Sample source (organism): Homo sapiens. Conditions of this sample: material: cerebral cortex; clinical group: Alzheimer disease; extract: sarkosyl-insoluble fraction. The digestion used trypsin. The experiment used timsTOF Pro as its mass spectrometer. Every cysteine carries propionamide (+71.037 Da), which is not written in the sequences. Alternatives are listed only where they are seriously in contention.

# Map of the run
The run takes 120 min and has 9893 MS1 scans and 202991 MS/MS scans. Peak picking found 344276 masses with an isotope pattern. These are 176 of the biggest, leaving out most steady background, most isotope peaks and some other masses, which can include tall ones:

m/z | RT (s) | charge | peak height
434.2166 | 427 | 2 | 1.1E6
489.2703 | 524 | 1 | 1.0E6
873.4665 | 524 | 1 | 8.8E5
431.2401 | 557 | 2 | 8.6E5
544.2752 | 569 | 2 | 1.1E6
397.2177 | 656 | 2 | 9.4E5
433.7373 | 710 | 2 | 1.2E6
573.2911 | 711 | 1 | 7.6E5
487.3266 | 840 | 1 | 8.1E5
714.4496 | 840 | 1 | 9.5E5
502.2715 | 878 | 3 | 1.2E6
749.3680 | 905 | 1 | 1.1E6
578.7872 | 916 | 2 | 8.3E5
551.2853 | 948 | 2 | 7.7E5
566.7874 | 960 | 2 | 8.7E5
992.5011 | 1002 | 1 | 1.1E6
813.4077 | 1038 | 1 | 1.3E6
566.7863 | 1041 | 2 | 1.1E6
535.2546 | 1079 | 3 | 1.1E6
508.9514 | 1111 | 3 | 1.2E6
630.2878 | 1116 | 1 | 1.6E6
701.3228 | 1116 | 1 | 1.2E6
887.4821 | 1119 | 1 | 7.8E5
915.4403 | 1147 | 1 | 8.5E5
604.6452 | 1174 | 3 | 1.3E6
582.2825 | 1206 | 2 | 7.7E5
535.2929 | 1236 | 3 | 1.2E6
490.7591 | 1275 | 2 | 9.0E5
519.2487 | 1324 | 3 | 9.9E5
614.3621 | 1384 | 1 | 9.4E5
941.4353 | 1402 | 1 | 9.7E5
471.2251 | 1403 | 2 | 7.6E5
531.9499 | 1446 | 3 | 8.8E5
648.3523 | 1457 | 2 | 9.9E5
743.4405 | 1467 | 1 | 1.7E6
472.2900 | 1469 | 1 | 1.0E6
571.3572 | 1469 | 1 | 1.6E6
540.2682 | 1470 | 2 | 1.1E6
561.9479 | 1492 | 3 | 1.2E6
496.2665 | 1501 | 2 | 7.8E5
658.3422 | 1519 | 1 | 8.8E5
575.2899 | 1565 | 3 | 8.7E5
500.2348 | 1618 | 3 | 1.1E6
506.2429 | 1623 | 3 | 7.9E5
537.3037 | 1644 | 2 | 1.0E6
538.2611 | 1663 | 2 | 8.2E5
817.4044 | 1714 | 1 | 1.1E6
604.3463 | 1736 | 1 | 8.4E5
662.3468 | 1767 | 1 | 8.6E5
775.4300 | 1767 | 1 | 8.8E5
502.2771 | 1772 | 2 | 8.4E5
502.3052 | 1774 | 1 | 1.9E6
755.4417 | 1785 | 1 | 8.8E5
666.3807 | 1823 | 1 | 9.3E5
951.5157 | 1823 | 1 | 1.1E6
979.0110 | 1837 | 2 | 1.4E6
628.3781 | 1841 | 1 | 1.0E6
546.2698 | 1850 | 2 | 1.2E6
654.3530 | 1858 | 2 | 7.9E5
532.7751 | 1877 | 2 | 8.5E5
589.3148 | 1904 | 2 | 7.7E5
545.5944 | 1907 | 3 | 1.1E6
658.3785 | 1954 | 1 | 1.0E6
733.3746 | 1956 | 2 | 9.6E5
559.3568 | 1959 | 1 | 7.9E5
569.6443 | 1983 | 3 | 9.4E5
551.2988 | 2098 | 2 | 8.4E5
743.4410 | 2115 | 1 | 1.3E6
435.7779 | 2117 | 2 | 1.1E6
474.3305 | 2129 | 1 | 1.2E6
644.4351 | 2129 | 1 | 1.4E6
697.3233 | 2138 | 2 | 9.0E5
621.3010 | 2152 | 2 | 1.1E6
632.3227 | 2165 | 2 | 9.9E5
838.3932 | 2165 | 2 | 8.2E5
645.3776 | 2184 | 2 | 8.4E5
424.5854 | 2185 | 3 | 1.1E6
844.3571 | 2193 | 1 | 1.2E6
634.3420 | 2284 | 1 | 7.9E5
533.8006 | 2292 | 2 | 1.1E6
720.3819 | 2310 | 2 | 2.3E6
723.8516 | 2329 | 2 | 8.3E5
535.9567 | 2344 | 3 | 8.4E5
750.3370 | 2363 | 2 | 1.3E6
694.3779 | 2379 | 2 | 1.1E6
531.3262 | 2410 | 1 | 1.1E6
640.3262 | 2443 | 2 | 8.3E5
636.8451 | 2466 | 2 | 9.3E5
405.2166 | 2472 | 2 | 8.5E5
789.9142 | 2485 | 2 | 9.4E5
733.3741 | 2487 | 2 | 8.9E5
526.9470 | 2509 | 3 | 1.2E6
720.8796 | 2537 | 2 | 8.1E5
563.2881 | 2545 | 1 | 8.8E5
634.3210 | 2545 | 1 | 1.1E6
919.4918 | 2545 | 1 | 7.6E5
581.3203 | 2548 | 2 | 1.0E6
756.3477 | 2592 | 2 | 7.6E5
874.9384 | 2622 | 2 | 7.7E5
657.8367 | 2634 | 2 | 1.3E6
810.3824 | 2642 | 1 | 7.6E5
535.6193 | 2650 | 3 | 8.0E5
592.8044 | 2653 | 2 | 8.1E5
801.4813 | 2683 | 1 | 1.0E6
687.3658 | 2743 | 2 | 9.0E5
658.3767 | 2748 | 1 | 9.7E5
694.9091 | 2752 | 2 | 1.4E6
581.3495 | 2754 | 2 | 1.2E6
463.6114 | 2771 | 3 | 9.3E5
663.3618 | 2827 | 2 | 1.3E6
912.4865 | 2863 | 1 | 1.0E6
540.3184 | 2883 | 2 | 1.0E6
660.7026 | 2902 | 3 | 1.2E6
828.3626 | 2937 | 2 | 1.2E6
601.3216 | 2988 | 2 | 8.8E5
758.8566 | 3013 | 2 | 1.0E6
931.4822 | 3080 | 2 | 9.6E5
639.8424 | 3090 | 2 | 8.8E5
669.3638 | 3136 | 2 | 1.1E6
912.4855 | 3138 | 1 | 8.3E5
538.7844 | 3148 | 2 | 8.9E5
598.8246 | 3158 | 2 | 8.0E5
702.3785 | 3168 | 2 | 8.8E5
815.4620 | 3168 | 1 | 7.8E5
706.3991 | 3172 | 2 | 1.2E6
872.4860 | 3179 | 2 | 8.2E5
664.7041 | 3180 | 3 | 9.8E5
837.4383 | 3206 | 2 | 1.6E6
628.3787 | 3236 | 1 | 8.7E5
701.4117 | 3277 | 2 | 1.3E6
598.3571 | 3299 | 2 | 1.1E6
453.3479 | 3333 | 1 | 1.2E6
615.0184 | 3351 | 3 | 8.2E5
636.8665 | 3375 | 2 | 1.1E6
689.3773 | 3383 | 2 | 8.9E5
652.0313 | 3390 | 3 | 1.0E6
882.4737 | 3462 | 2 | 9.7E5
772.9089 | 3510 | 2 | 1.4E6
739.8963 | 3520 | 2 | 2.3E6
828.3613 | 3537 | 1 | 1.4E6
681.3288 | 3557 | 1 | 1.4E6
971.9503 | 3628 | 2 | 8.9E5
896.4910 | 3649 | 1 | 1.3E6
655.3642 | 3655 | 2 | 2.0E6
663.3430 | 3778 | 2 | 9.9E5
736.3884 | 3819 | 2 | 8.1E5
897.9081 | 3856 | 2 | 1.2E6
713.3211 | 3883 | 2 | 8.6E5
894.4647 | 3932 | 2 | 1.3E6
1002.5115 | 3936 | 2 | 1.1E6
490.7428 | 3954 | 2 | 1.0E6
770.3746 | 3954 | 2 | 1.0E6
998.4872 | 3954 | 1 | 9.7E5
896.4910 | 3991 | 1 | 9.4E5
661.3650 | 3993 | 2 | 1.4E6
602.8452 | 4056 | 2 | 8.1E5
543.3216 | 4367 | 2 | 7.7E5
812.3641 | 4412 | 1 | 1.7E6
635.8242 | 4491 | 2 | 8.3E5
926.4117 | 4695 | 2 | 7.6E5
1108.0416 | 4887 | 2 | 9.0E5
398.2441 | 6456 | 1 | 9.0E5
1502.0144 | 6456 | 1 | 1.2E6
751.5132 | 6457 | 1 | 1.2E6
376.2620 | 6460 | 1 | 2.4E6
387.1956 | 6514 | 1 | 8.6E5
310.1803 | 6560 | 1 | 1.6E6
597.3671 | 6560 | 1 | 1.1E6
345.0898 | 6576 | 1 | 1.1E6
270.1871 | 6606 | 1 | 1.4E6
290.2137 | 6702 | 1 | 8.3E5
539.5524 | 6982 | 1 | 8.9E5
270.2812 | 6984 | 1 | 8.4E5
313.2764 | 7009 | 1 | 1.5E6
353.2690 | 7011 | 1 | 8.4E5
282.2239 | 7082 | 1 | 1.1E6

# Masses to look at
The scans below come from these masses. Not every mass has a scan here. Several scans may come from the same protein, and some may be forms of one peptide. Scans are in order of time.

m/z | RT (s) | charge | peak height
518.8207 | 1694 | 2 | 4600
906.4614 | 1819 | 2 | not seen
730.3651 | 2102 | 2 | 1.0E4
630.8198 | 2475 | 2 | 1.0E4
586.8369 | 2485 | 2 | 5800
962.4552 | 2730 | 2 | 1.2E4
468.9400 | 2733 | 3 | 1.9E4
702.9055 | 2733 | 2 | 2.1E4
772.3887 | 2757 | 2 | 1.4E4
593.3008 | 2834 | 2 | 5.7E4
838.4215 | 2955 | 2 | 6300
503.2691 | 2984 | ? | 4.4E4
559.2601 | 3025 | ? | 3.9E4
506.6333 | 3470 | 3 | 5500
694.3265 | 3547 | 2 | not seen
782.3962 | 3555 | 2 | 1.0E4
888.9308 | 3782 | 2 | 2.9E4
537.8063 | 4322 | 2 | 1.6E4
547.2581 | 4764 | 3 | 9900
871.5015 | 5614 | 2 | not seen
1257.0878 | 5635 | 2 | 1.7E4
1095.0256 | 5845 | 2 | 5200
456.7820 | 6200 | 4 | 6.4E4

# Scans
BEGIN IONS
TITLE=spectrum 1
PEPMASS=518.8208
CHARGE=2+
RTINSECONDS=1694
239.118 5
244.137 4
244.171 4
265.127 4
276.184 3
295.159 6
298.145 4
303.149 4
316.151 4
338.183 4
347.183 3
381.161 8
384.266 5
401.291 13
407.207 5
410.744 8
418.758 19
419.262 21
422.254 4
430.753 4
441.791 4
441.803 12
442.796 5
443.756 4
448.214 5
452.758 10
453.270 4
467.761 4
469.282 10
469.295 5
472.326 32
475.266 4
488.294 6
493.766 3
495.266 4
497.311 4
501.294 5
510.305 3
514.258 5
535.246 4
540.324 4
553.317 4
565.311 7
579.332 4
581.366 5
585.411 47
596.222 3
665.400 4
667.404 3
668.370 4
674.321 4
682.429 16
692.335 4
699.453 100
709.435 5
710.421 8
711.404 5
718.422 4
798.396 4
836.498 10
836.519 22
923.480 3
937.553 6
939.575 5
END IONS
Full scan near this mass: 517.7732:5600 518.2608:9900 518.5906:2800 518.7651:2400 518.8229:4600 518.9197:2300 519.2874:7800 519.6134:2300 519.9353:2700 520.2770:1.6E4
Annotated peaks: no ion series assigned
Best hit: not identified

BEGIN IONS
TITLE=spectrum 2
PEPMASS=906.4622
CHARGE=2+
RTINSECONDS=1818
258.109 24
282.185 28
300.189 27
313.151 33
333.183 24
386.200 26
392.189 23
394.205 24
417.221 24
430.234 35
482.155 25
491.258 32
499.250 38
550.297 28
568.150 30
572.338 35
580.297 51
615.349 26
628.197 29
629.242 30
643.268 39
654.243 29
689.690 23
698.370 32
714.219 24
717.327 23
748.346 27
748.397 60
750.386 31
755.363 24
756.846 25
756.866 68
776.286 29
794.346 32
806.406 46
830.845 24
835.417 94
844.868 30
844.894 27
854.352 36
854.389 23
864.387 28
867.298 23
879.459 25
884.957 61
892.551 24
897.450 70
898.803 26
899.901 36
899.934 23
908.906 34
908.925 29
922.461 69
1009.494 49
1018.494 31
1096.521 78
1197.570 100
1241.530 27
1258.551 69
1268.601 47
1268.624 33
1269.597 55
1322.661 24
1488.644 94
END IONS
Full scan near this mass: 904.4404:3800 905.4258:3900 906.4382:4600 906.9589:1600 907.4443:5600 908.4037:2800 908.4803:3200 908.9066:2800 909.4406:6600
Annotated peaks: y3 333.18 | y5 491.26 | y8 748.40 | y9 835.42 | y10 922.46 | y11 1009.49 | y12 1096.52 | y13 1197.57 | y14 1268.60 | y16²⁺ 756.87 | y17²⁺ 806.41 | b3 300.19 | b6 615.35 | y16-NH3²⁺ 748.35 | b3-H2O 282.19 | b7-H2O 698.37 | prec-H2O²⁺ 897.45 | y14 isotope 1269.60
Best hit: VTVSR(cit)ATSSSSGSLSATGR - 90%
Source protein: Lamin-B2 (LMNB2, Q03252)

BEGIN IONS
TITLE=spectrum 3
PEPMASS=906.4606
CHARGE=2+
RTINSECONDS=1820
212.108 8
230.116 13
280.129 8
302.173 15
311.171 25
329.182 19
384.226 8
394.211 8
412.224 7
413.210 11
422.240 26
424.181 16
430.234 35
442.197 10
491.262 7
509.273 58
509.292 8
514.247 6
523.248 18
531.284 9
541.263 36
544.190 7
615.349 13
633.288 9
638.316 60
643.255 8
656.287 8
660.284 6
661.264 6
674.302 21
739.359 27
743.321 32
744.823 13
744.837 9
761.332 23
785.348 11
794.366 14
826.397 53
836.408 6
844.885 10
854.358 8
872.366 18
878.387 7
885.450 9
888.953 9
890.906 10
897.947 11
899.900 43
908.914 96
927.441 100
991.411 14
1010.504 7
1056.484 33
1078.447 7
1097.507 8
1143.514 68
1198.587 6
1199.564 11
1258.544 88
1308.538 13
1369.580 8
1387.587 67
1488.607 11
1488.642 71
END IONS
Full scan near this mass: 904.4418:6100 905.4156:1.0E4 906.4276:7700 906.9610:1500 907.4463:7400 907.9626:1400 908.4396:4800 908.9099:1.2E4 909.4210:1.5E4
Annotated peaks: no ion series assigned
Best hit: unknown

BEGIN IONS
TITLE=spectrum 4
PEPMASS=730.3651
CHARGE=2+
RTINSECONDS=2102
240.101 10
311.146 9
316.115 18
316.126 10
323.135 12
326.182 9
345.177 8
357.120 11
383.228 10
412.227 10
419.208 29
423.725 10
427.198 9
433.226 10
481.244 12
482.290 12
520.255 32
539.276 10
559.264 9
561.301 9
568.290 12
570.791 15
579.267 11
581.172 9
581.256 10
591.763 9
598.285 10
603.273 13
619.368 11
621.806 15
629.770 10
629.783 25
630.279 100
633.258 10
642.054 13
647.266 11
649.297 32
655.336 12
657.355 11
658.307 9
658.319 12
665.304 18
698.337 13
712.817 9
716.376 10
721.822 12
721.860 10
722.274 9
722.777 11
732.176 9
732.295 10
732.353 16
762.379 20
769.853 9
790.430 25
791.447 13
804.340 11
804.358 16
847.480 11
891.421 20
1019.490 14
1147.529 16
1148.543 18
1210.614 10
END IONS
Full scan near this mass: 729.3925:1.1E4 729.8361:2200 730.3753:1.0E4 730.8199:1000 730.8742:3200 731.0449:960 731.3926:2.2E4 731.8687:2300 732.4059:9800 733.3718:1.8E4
Annotated peaks: y3 419.21 | y4 520.26 | y5 649.30 | y6 762.38 | y7 891.42 | y8 1019.49 | y9 1147.53 | b6 698.34 | y10-H2O²⁺ 621.81 | prec-NH3²⁺ 721.86
Best hit: AQIQQELETPM(ox)R - 99%
Source protein: Centrosomal protein of 83 kDa (CEP83, Q9Y592)

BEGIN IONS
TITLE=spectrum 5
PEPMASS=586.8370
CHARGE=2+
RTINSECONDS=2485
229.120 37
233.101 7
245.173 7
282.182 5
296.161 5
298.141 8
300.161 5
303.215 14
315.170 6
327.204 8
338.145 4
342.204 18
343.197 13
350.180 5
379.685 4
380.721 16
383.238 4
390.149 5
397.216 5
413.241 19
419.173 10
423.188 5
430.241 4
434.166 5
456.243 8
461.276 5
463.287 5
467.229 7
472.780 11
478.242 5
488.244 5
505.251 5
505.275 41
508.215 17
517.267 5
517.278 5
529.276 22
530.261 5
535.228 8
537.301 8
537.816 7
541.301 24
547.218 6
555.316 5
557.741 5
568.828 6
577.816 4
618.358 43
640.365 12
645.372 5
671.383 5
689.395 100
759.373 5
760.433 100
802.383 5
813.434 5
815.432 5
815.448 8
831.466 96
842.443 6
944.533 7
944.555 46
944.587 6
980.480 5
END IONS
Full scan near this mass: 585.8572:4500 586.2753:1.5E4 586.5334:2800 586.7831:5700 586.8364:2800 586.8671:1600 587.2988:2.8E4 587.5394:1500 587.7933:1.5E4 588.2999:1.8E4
Annotated peaks: y2 303.22 | y4 505.28 | y5 618.36 | y6 689.40 | y7 760.43 | y7²⁺ 380.72 | y8 831.47 | y9 944.56 | y9²⁺ 472.78 | y10²⁺ 537.30 | b2 229.12 | b3 342.20 | b4 413.24 | b6 555.32 | y4-NH3 488.24 | y6-H2O 671.38 | internal LAAA 327.20 | internal AALS 343.20
Best hit: VELAAALSDKR - 99%
Source protein: Lamin-B2 (LMNB2, Q03252)

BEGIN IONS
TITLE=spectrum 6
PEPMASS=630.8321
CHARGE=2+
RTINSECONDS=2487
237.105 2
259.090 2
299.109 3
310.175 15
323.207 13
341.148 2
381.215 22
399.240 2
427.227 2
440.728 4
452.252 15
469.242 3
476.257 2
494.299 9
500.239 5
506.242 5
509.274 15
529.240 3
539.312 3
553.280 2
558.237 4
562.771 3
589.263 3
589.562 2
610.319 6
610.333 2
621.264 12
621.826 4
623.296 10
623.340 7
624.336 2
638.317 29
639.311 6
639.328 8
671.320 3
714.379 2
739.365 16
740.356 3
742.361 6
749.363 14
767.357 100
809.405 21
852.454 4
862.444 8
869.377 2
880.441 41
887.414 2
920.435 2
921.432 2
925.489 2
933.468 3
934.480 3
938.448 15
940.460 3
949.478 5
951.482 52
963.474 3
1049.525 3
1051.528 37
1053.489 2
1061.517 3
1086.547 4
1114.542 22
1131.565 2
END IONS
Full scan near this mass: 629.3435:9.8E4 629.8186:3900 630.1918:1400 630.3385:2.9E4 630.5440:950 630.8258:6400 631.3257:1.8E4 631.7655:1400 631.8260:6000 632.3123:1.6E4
Annotated peaks: no ion series assigned
Best hit: no reliable match

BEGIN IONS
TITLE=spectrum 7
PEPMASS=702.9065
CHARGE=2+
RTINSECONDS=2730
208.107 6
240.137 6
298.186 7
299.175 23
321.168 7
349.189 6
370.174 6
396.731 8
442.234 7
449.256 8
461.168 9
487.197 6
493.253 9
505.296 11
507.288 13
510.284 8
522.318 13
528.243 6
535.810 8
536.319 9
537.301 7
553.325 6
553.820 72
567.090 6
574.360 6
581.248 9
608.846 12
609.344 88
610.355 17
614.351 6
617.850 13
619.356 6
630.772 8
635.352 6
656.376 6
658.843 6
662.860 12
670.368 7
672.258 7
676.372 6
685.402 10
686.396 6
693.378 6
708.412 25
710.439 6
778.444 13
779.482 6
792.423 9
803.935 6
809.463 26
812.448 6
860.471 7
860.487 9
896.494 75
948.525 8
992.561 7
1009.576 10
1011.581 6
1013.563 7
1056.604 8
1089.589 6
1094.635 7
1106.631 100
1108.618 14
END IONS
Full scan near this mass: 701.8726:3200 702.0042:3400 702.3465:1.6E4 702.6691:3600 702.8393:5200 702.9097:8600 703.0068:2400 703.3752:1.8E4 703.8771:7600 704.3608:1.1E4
Annotated peaks: y4 522.32 | y5 609.34 | y6 708.41 | y7 809.46 | y8 896.49 | y9 1009.58 | y9²⁺ 505.30 | y10 1106.63 | y10²⁺ 553.82 | y11²⁺ 617.85 | b3 299.18 | y7-NH3 792.42 | y9-NH3 992.56 | y10-NH3 1089.59 | y11-H2O²⁺ 608.85 | b8-H2O 778.44
Best hit: GLQPISTVSPLHR - 99%
Source protein: Protein mono-ADP-ribosyltransferase PARP4 (PARP4, Q9UKK3)

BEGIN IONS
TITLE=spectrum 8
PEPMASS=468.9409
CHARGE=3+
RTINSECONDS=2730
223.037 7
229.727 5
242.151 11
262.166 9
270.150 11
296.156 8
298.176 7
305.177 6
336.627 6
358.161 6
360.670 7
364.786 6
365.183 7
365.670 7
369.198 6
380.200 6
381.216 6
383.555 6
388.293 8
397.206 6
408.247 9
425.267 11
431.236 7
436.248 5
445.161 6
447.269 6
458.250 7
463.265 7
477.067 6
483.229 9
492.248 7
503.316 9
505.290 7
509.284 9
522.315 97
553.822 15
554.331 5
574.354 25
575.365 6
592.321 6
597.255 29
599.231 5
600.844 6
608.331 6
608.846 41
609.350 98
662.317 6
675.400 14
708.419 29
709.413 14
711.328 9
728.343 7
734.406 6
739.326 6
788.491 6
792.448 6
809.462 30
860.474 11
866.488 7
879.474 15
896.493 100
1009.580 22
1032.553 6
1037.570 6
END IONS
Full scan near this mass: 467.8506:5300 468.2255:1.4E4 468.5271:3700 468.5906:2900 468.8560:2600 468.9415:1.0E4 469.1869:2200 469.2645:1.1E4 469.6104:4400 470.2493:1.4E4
Same neutral mass as scan 7, at another charge and at about the same time. Shared peaks include scan 7's y4, y5, y6, y7, y8, y9, y9²⁺ and y10²⁺.
Annotated peaks: y3 425.27 | y4 522.32 | y5 609.35 | y5²⁺ 305.18 | y6 708.42 | y7 809.46 | y8 896.49 | y9 1009.58 | y9²⁺ 505.29 | y10²⁺ 553.82 | y5-NH3 592.32 | y7-NH3 792.45 | y8-NH3 879.47 | y11-H2O²⁺ 608.85 | prec-NH3³⁺ 463.27 | internal LQ 242.15 | internal PIS 298.18
Best hit: GLQPISTVSPLHR - 99%
Source protein: Protein mono-ADP-ribosyltransferase PARP4 (PARP4, Q9UKK3)

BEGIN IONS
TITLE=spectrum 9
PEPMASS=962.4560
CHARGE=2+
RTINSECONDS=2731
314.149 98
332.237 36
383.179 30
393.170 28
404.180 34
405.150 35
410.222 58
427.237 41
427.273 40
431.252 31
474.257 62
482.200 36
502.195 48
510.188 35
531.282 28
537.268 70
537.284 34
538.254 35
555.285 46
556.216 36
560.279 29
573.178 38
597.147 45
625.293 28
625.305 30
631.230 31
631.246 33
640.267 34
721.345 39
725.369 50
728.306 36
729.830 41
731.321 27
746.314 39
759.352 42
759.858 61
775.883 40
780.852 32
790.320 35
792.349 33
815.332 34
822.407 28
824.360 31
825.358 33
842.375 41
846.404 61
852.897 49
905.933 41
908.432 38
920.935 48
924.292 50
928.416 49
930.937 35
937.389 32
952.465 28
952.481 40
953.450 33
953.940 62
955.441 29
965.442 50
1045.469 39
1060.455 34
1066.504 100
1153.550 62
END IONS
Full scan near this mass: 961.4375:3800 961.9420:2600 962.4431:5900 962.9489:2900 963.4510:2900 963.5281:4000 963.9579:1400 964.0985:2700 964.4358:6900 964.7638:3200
Annotated peaks: y4 537.27 | y8 952.48 | y9 1066.50 | y10 1153.55 | b3 314.15 | b4 427.24 | b5 555.29 | b5-H2O 537.28 | b5-NH3 538.25 | b6-NH3 625.29 | prec-H2O²⁺ 953.45 | prec-NH3²⁺ 953.94
Best hit: NAQLQSESNSLQSQFDK - 90%
Source protein: Coiled-coil domain-containing protein 186 (CCDC186, Q7Z3E2)

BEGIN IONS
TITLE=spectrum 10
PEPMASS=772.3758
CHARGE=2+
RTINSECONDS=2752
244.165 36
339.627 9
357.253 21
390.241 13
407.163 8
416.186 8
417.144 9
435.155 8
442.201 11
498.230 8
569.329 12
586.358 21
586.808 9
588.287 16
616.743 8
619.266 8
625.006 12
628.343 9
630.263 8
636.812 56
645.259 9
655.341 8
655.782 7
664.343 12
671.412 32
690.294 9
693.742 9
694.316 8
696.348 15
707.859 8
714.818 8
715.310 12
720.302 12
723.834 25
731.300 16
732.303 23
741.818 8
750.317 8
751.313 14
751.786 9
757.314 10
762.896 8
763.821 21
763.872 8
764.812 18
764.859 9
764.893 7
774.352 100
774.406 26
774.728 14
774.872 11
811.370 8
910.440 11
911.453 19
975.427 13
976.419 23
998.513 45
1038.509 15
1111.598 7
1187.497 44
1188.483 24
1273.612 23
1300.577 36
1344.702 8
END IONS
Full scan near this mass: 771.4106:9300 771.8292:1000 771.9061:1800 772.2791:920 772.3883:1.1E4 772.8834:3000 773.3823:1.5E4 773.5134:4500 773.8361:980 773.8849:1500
Annotated peaks: y2 244.17 | y3 357.25 | y5 569.33 | y11²⁺ 636.81 | y12²⁺ 694.32 | b6 731.30 | b8 975.43 | b10 1187.50 | b11 1300.58 | prec-NH3²⁺ 763.87
Best hit: RDENESPFPDIPK - 99%
Source protein: Protein mono-ADP-ribosyltransferase PARP4 (PARP4, Q9UKK3)

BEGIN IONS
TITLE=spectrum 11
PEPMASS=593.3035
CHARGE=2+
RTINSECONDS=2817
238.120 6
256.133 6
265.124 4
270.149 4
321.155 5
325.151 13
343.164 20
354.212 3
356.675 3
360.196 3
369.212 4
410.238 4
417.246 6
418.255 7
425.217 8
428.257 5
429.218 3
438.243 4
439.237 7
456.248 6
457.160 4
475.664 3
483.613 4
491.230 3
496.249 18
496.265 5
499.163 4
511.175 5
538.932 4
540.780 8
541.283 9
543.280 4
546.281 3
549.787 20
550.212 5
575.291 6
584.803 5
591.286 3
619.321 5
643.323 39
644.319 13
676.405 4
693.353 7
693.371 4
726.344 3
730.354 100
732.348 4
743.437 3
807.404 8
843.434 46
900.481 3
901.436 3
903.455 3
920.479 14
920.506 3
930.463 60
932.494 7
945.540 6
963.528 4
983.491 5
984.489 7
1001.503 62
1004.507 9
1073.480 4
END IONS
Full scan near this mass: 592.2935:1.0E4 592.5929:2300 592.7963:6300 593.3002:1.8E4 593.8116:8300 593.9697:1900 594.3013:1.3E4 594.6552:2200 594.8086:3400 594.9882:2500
Annotated peaks: y3 425.22 | y4 496.25 | y5 643.32 | y6 730.35 | y7 843.43 | y8 930.46 | y9 1001.50 | y10²⁺ 549.79 | b3 256.13 | b4 343.16 | b5 456.25 | b6 543.28 | y2-NH3 321.16 | y6-H2O²⁺ 356.68 | y9-H2O 983.49 | y9-NH3 984.49 | y10-H2O²⁺ 540.78 | b3-H2O 238.12 | b4-H2O 325.15 | b5-H2O 438.24 | y10-H2O²⁺ isotope 541.28
Best hit: SPASLSFASYR - 99%
Source protein: Protein mono-ADP-ribosyltransferase PARP4 (PARP4, Q9UKK3)

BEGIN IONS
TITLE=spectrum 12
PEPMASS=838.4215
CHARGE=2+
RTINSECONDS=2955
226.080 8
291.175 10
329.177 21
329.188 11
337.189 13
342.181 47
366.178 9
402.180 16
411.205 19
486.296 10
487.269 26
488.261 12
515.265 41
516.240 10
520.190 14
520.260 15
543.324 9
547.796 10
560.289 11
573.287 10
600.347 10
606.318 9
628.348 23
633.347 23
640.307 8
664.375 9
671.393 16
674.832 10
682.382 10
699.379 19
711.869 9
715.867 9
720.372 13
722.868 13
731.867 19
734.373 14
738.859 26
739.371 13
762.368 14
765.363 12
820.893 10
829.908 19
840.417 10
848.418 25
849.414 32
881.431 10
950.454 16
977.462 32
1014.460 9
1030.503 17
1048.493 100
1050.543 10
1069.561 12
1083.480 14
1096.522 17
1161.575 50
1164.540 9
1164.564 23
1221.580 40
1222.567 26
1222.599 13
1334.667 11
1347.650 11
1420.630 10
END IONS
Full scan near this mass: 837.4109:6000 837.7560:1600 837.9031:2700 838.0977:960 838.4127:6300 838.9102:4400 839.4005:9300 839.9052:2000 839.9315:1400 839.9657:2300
Annotated peaks: y6 606.32 | y7 734.37 | y8 848.42 | y9 977.46 | y10 1048.49 | y11 1161.58 | y12 1347.65 | b3 329.18 | b4 515.27 | b5 628.35 | b6 699.38 | y10-NH3²⁺ 516.24 | a4 487.27 | a6 671.39 | prec-NH3²⁺ 829.91 | internal SQW 402.18
Best hit: LSQWIAENQDSLGSK - 99%
Source protein: Mannose-6-phosphate isomerase (MPI, P34949)

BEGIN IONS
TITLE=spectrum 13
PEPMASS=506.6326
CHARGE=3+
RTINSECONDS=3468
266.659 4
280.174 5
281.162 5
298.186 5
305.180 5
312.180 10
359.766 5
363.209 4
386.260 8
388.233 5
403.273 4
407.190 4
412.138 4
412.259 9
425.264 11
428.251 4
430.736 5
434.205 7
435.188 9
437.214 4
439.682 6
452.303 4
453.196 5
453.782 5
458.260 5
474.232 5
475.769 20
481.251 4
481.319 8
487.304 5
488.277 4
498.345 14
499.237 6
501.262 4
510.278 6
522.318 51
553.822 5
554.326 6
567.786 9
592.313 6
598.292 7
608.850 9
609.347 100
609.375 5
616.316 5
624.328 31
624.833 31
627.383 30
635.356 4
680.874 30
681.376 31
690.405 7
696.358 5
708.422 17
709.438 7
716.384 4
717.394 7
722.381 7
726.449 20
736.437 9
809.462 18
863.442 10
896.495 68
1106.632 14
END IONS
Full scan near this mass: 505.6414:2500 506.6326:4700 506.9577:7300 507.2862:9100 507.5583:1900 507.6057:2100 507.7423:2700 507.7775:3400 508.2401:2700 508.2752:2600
Compared with scan 8, the neutral mass is about 113.08 Da heavier. Shared peaks include that scan's y3, y4, y5, y5²⁺, y6, y7, y8 and y10²⁺.
Annotated peaks: y2 312.18 | y3 425.26 | y4 522.32 | y5 609.35 | y5²⁺ 305.18 | y6 708.42 | y7 809.46 | y8 896.50 | y10 1106.63 | y10²⁺ 553.82 | b4 412.26 | b7 709.44 | y5-NH3 592.31 | y6-H2O 690.41 | y11-H2O²⁺ 608.85 | y10²⁺ isotope 554.33
Best hit: LGLQPISTVSPLHR - 99%
Source protein: Protein mono-ADP-ribosyltransferase PARP4 (PARP4, Q9UKK3)

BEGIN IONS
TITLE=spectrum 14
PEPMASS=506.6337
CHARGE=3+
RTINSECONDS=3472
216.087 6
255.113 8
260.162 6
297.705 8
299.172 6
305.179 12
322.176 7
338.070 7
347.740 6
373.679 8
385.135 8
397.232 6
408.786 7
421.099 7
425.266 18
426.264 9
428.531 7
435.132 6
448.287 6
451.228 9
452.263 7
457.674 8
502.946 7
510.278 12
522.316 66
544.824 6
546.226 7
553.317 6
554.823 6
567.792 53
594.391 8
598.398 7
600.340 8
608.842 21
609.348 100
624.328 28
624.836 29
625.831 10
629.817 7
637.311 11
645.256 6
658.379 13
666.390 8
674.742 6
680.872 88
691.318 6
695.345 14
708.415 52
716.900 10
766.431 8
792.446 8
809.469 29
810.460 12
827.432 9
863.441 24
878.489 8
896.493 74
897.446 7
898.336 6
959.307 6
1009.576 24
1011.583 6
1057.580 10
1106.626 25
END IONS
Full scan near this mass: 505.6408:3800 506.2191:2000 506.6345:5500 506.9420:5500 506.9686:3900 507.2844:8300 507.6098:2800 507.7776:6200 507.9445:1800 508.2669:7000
Same precursor as scan 13 and at about the same time. Recurring here: scan 13's y3, y4, y5, y5²⁺, y6, y7, y8 and y10.
Annotated peaks: y3 425.27 | y4 522.32 | y5 609.35 | y5²⁺ 305.18 | y6 708.42 | y7 809.47 | y8 896.49 | y9 1009.58 | y10 1106.63 | b8 810.46 | y8-H2O 878.49 | y10-H2O²⁺ 544.82 | y11-H2O²⁺ 608.84 | b8-H2O 792.45 | internal GLQ 299.17
Best hit: LGLQPISTVSPLHR - 99%
Source protein: Protein mono-ADP-ribosyltransferase PARP4 (PARP4, Q9UKK3)

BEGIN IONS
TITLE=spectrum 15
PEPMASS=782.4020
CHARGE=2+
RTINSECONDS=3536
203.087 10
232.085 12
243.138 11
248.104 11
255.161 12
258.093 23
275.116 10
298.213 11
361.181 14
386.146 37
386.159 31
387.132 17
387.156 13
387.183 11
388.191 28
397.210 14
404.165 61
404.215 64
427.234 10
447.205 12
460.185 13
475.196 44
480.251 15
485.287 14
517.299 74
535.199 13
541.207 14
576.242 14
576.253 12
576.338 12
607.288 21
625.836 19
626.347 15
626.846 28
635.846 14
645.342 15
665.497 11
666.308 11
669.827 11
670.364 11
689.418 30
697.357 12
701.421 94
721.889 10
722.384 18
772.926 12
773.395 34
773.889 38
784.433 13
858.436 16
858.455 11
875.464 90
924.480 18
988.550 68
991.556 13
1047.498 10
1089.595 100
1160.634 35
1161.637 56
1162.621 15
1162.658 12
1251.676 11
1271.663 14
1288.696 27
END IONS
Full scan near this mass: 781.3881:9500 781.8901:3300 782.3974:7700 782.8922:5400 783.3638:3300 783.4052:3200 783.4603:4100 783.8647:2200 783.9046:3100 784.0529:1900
Annotated peaks: y3 404.22 | y4 517.30 | y6 701.42 | y7 875.46 | y8 988.55 | y9 1089.60 | y10 1160.63 | y11 1288.70 | b4 475.20 | b5 576.24 | b9 1047.50 | y3-NH3 387.18 | y7-NH3 858.44 | y11-NH3 1271.66 | y11-H2O²⁺ 635.85 | b2-H2O 258.09 | b3-H2O 386.15 | b3-NH3 387.13 | a2 248.10 | a4 447.21 | prec-H2O²⁺ 773.40 | prec-NH3²⁺ 773.89 | internal ALI 298.21
Best hit: CTQATLCALIQEK - 99%
Source protein: Protein mono-ADP-ribosyltransferase PARP4 (PARP4, Q9UKK3)

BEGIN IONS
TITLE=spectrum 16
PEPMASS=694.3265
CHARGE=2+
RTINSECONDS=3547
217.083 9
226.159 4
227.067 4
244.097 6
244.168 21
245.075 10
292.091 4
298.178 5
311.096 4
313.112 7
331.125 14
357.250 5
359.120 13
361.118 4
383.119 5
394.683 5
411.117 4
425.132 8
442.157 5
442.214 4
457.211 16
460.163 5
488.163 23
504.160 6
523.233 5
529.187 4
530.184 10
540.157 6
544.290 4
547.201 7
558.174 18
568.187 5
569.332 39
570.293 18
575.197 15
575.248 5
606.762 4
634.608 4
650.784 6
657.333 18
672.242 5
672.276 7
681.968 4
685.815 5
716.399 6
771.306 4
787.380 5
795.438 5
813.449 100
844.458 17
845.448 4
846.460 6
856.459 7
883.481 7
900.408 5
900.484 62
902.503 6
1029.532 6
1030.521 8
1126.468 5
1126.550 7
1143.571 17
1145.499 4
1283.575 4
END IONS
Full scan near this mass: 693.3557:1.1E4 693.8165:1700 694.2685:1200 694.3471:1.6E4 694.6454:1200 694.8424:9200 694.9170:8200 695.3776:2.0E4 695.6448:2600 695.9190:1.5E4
Relative to scan 10, this peptide measures about 156.10 Da lighter. Shared peaks include that scan's y2, y3 and y5. Moved by the same mass: scan 10's b6 to 575.20 (b5 here).
Annotated peaks: y2 244.17 | y3 357.25 | y5 569.33 | y6 716.40 | y7 813.45 | y8 900.48 | y9 1029.53 | y10 1143.57 | b2 245.08 | b3 359.12 | b4 488.16 | b5 575.20 | b6 672.24 | y7-H2O 795.44 | y10-NH3 1126.55 | b2-H2O 227.07 | b5-NH3 558.17 | b10-H2O 1126.47 | a2 217.08 | a3 331.13 | a5 547.20 | prec-NH3²⁺ 685.82 | internal PFPD 457.21 | internal PFPDI 570.29
Best hit: DENESPFPDIPK - 99%
Source protein: Protein mono-ADP-ribosyltransferase PARP4 (PARP4, Q9UKK3)

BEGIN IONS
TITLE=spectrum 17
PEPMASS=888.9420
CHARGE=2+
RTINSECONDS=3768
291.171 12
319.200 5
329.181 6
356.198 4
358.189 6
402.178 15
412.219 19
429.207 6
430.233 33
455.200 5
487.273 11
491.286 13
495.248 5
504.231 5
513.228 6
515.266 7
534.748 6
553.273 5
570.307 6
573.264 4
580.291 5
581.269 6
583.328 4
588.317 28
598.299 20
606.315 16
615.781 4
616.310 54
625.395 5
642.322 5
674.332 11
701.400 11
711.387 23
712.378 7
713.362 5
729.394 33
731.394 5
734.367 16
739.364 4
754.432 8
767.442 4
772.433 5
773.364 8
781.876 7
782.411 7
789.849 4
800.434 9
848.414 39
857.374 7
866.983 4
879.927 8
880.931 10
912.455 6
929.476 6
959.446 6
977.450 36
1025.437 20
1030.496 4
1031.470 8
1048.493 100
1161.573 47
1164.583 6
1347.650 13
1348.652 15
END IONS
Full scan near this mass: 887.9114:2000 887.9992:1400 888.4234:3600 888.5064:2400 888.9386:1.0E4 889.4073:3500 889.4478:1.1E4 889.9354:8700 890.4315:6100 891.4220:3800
Compared with scan 12, this peptide measures about 101.04 Da heavier. Shared peaks include that scan's y6, y7, y8, y9, y10, y11 and y12. Moved by the same mass: scan 12's b4 to 616.31 (b5 here), b5 to 729.39 (b6 here), b6 to 800.43 (b7 here).
Annotated peaks: y3 291.17 | y5 491.29 | y6 606.32 | y7 734.37 | y8 848.41 | y9 977.45 | y10 1048.49 | y11 1161.57 | y12 1347.65 | y12²⁺ 674.33 | y14²⁺ 781.88 | b4 430.23 | b5 616.31 | b6 729.39 | b7 800.43 | b8 929.48 | y9-H2O 959.45 | y10-H2O 1030.50 | y10-NH3 1031.47 | y14-NH3²⁺ 773.36 | b4-H2O 412.22 | b5-H2O 598.30 | b6-H2O 711.39 | b6-NH3 712.38 | b7-H2O 782.41 | b8-NH3 912.46 | a5 588.32 | a6 701.40 | a7 772.43 | prec-H2O²⁺ 879.93 | internal LSQ 329.18 | internal SQW 402.18 | internal LSQW 515.27 | y12 isotope 1348.65
Best hit: TLSQWIAENQDSLGSK - 99%
Source protein: Mannose-6-phosphate isomerase (MPI, P34949)

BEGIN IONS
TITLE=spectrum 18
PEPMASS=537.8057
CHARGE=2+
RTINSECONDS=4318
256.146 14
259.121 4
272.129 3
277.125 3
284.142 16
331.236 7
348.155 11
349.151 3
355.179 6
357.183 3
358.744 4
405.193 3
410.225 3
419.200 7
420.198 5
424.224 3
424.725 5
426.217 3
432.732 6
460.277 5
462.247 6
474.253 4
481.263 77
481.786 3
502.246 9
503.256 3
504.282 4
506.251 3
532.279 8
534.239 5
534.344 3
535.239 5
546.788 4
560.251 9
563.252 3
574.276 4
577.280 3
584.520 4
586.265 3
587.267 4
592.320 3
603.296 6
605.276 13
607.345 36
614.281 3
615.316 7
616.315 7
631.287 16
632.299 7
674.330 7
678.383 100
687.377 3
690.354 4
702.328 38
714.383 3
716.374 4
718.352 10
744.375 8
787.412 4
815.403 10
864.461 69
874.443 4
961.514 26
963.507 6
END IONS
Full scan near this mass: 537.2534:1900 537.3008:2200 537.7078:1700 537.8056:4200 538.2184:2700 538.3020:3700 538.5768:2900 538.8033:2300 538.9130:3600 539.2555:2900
Annotated peaks: y3 331.24 | y4 460.28 | y5 607.35 | y6 678.38 | y7 864.46 | y7²⁺ 432.73 | y8 961.51 | y8²⁺ 481.26 | b6 744.38 | b7 815.40 | y7-NH3²⁺ 424.22 | a6 716.37 | a7 787.41 | internal PW-CO 256.15 | internal PW 284.14 | internal AFE 348.16 | internal PWA 355.18 | internal WAF 405.19 | internal PWAF 502.25 | internal WAFE 534.24 | internal PWAFE 631.29 | internal PWAFEA 702.33
Best hit: IPWAFEAIK - 99%
Source protein: Protein mono-ADP-ribosyltransferase PARP4 (PARP4, Q9UKK3)

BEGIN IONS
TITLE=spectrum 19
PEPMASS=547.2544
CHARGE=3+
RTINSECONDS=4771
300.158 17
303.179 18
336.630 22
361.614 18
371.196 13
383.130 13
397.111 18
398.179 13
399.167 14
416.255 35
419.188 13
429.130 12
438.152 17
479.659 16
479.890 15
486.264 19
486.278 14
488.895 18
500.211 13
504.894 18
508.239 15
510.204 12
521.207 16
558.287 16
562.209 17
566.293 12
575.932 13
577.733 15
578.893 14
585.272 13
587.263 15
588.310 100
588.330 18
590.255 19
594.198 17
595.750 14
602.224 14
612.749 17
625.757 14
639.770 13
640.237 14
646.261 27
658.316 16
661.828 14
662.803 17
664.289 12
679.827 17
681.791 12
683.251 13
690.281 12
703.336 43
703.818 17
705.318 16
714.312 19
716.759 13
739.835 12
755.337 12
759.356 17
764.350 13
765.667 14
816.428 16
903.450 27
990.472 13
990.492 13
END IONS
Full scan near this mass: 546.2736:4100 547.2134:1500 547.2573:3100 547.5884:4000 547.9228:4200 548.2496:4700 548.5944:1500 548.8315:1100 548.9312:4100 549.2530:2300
Annotated peaks: no ion series assigned
Best hit: not identified

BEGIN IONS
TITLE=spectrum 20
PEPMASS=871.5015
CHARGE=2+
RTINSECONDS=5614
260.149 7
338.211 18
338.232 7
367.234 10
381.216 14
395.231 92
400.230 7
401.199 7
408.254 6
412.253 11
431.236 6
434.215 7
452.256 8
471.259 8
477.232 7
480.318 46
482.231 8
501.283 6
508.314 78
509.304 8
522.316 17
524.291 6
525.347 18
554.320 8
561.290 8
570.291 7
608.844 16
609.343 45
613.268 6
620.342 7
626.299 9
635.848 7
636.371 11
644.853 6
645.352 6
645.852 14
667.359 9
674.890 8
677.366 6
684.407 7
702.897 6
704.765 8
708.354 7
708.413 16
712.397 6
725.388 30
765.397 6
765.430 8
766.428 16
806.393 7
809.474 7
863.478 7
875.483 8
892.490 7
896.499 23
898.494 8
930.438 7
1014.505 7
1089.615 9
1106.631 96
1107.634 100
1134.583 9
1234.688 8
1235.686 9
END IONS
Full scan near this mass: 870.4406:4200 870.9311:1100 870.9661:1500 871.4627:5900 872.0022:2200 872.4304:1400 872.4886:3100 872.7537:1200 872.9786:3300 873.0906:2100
Against scan 14, this peptide measures about 224.11 Da heavier. The peaks in common include that scan's y4, y5, y6, y7, y8 and y10.
Annotated peaks: y4 522.32 | y5 609.34 | y6 708.41 | y7 809.47 | y8 896.50 | y10 1106.63 | y11 1234.69 | y13²⁺ 702.90 | b3 338.21 | b4 395.23 | b5 508.31 | b6 636.37 | y10-NH3 1089.62 | y11-H2O²⁺ 608.84 | a4 367.23 | a5 480.32 | internal LGLQ 412.25 | y10 isotope 1107.63 | y11 isotope 1235.69
Best hit: (pyro)-QLLGLQPISTVSPLHR - 99%
Source protein: Protein mono-ADP-ribosyltransferase PARP4 (PARP4, Q9UKK3)

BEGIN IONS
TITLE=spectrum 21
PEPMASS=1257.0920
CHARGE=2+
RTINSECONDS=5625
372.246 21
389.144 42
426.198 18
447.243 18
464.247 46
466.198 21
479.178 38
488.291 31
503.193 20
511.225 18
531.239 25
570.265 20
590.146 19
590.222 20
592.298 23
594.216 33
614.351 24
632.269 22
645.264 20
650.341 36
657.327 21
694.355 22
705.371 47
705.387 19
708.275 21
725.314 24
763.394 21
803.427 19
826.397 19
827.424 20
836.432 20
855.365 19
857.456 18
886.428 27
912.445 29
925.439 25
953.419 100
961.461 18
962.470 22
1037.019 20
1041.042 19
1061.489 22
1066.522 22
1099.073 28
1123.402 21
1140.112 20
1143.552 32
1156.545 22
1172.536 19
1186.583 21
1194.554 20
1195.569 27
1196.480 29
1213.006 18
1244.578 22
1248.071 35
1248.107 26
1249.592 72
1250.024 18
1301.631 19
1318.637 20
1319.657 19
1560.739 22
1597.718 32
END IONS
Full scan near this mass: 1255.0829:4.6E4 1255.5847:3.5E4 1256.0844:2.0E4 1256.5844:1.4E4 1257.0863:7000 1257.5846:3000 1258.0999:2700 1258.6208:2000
Annotated peaks: no ion series assigned
Best hit: unassigned

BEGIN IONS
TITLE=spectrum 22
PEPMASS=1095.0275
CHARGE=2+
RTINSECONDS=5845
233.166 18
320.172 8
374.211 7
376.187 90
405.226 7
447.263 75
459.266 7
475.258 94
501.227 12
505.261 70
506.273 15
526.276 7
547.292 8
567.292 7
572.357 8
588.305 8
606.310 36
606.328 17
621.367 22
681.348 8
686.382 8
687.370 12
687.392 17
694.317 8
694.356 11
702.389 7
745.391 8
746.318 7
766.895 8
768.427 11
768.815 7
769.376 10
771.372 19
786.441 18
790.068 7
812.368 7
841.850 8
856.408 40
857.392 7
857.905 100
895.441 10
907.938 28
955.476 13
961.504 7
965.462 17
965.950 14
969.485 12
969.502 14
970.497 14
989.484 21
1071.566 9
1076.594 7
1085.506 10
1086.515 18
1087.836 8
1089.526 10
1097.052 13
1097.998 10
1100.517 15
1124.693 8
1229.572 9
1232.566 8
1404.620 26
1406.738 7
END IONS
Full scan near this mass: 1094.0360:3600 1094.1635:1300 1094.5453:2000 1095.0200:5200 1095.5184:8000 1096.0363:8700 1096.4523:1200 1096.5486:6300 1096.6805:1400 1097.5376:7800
Annotated peaks: y5 505.26 | y6 606.31 | y7 769.38 | y8 856.41 | y9 969.49 | y10 1100.52 | y11 1229.57 | y15²⁺ 857.91 | b3 376.19 | b4 475.26 | b7 786.44 | b9 1089.53 | y6-H2O 588.31 | b7-H2O 768.43 | a2 233.17 | a4 447.26 | prec-NH3²⁺ 1086.52 | internal PTLCEM 746.32
Best hit: FIDVPTLCEMLSYTPSSSK - 99%
Source protein: Mannose-6-phosphate isomerase (MPI, P34949)

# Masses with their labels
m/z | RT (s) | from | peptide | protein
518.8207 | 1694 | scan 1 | not assigned | -
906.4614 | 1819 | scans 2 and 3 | VTVSR(cit)ATSSSSGSLSATGR | LMNB2
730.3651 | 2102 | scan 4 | AQIQQELETPM(ox)R | CEP83
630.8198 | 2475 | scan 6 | not assigned | -
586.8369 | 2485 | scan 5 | VELAAALSDKR | LMNB2
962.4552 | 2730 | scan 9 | NAQLQSESNSLQSQFDK | CCDC186
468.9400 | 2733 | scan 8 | GLQPISTVSPLHR | PARP4
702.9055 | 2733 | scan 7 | GLQPISTVSPLHR | PARP4
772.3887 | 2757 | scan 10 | RDENESPFPDIPK | PARP4
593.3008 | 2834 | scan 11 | SPASLSFASYR | PARP4
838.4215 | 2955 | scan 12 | LSQWIAENQDSLGSK | MPI
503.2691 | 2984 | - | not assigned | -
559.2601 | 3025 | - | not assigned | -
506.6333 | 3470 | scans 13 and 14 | LGLQPISTVSPLHR | PARP4
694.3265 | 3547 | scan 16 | DENESPFPDIPK | PARP4
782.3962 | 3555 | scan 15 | CTQATLCALIQEK | PARP4
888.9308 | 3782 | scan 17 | TLSQWIAENQDSLGSK | MPI
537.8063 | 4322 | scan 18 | IPWAFEAIK | PARP4
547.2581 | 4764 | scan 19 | not assigned | -
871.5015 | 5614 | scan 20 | (pyro)-QLLGLQPISTVSPLHR | PARP4
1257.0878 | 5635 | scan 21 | not assigned | -
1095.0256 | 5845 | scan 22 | FIDVPTLCEMLSYTPSSSK | MPI
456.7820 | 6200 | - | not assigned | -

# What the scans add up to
- Scans 2 and 5: 2 peptides of Lamin-B2 (LMNB2, Q03252). These scans cover residues 161-171 and 412-430 of its 620 residues.
- Scans 7, 8, 10, 11, 13, 14, 15, 16, 18 and 20: 8 peptides of Protein mono-ADP-ribosyltransferase PARP4 (PARP4, Q9UKK3). These scans cover residues 1093-1105, 1181-1193, 1335-1345, 1662-1670 and 1702-1717 of its 1724 residues.
- Scans 12, 17 and 22: 3 peptides of Mannose-6-phosphate isomerase (MPI, P34949). These scans cover residues 70-85 and 302-320 of its 423 residues.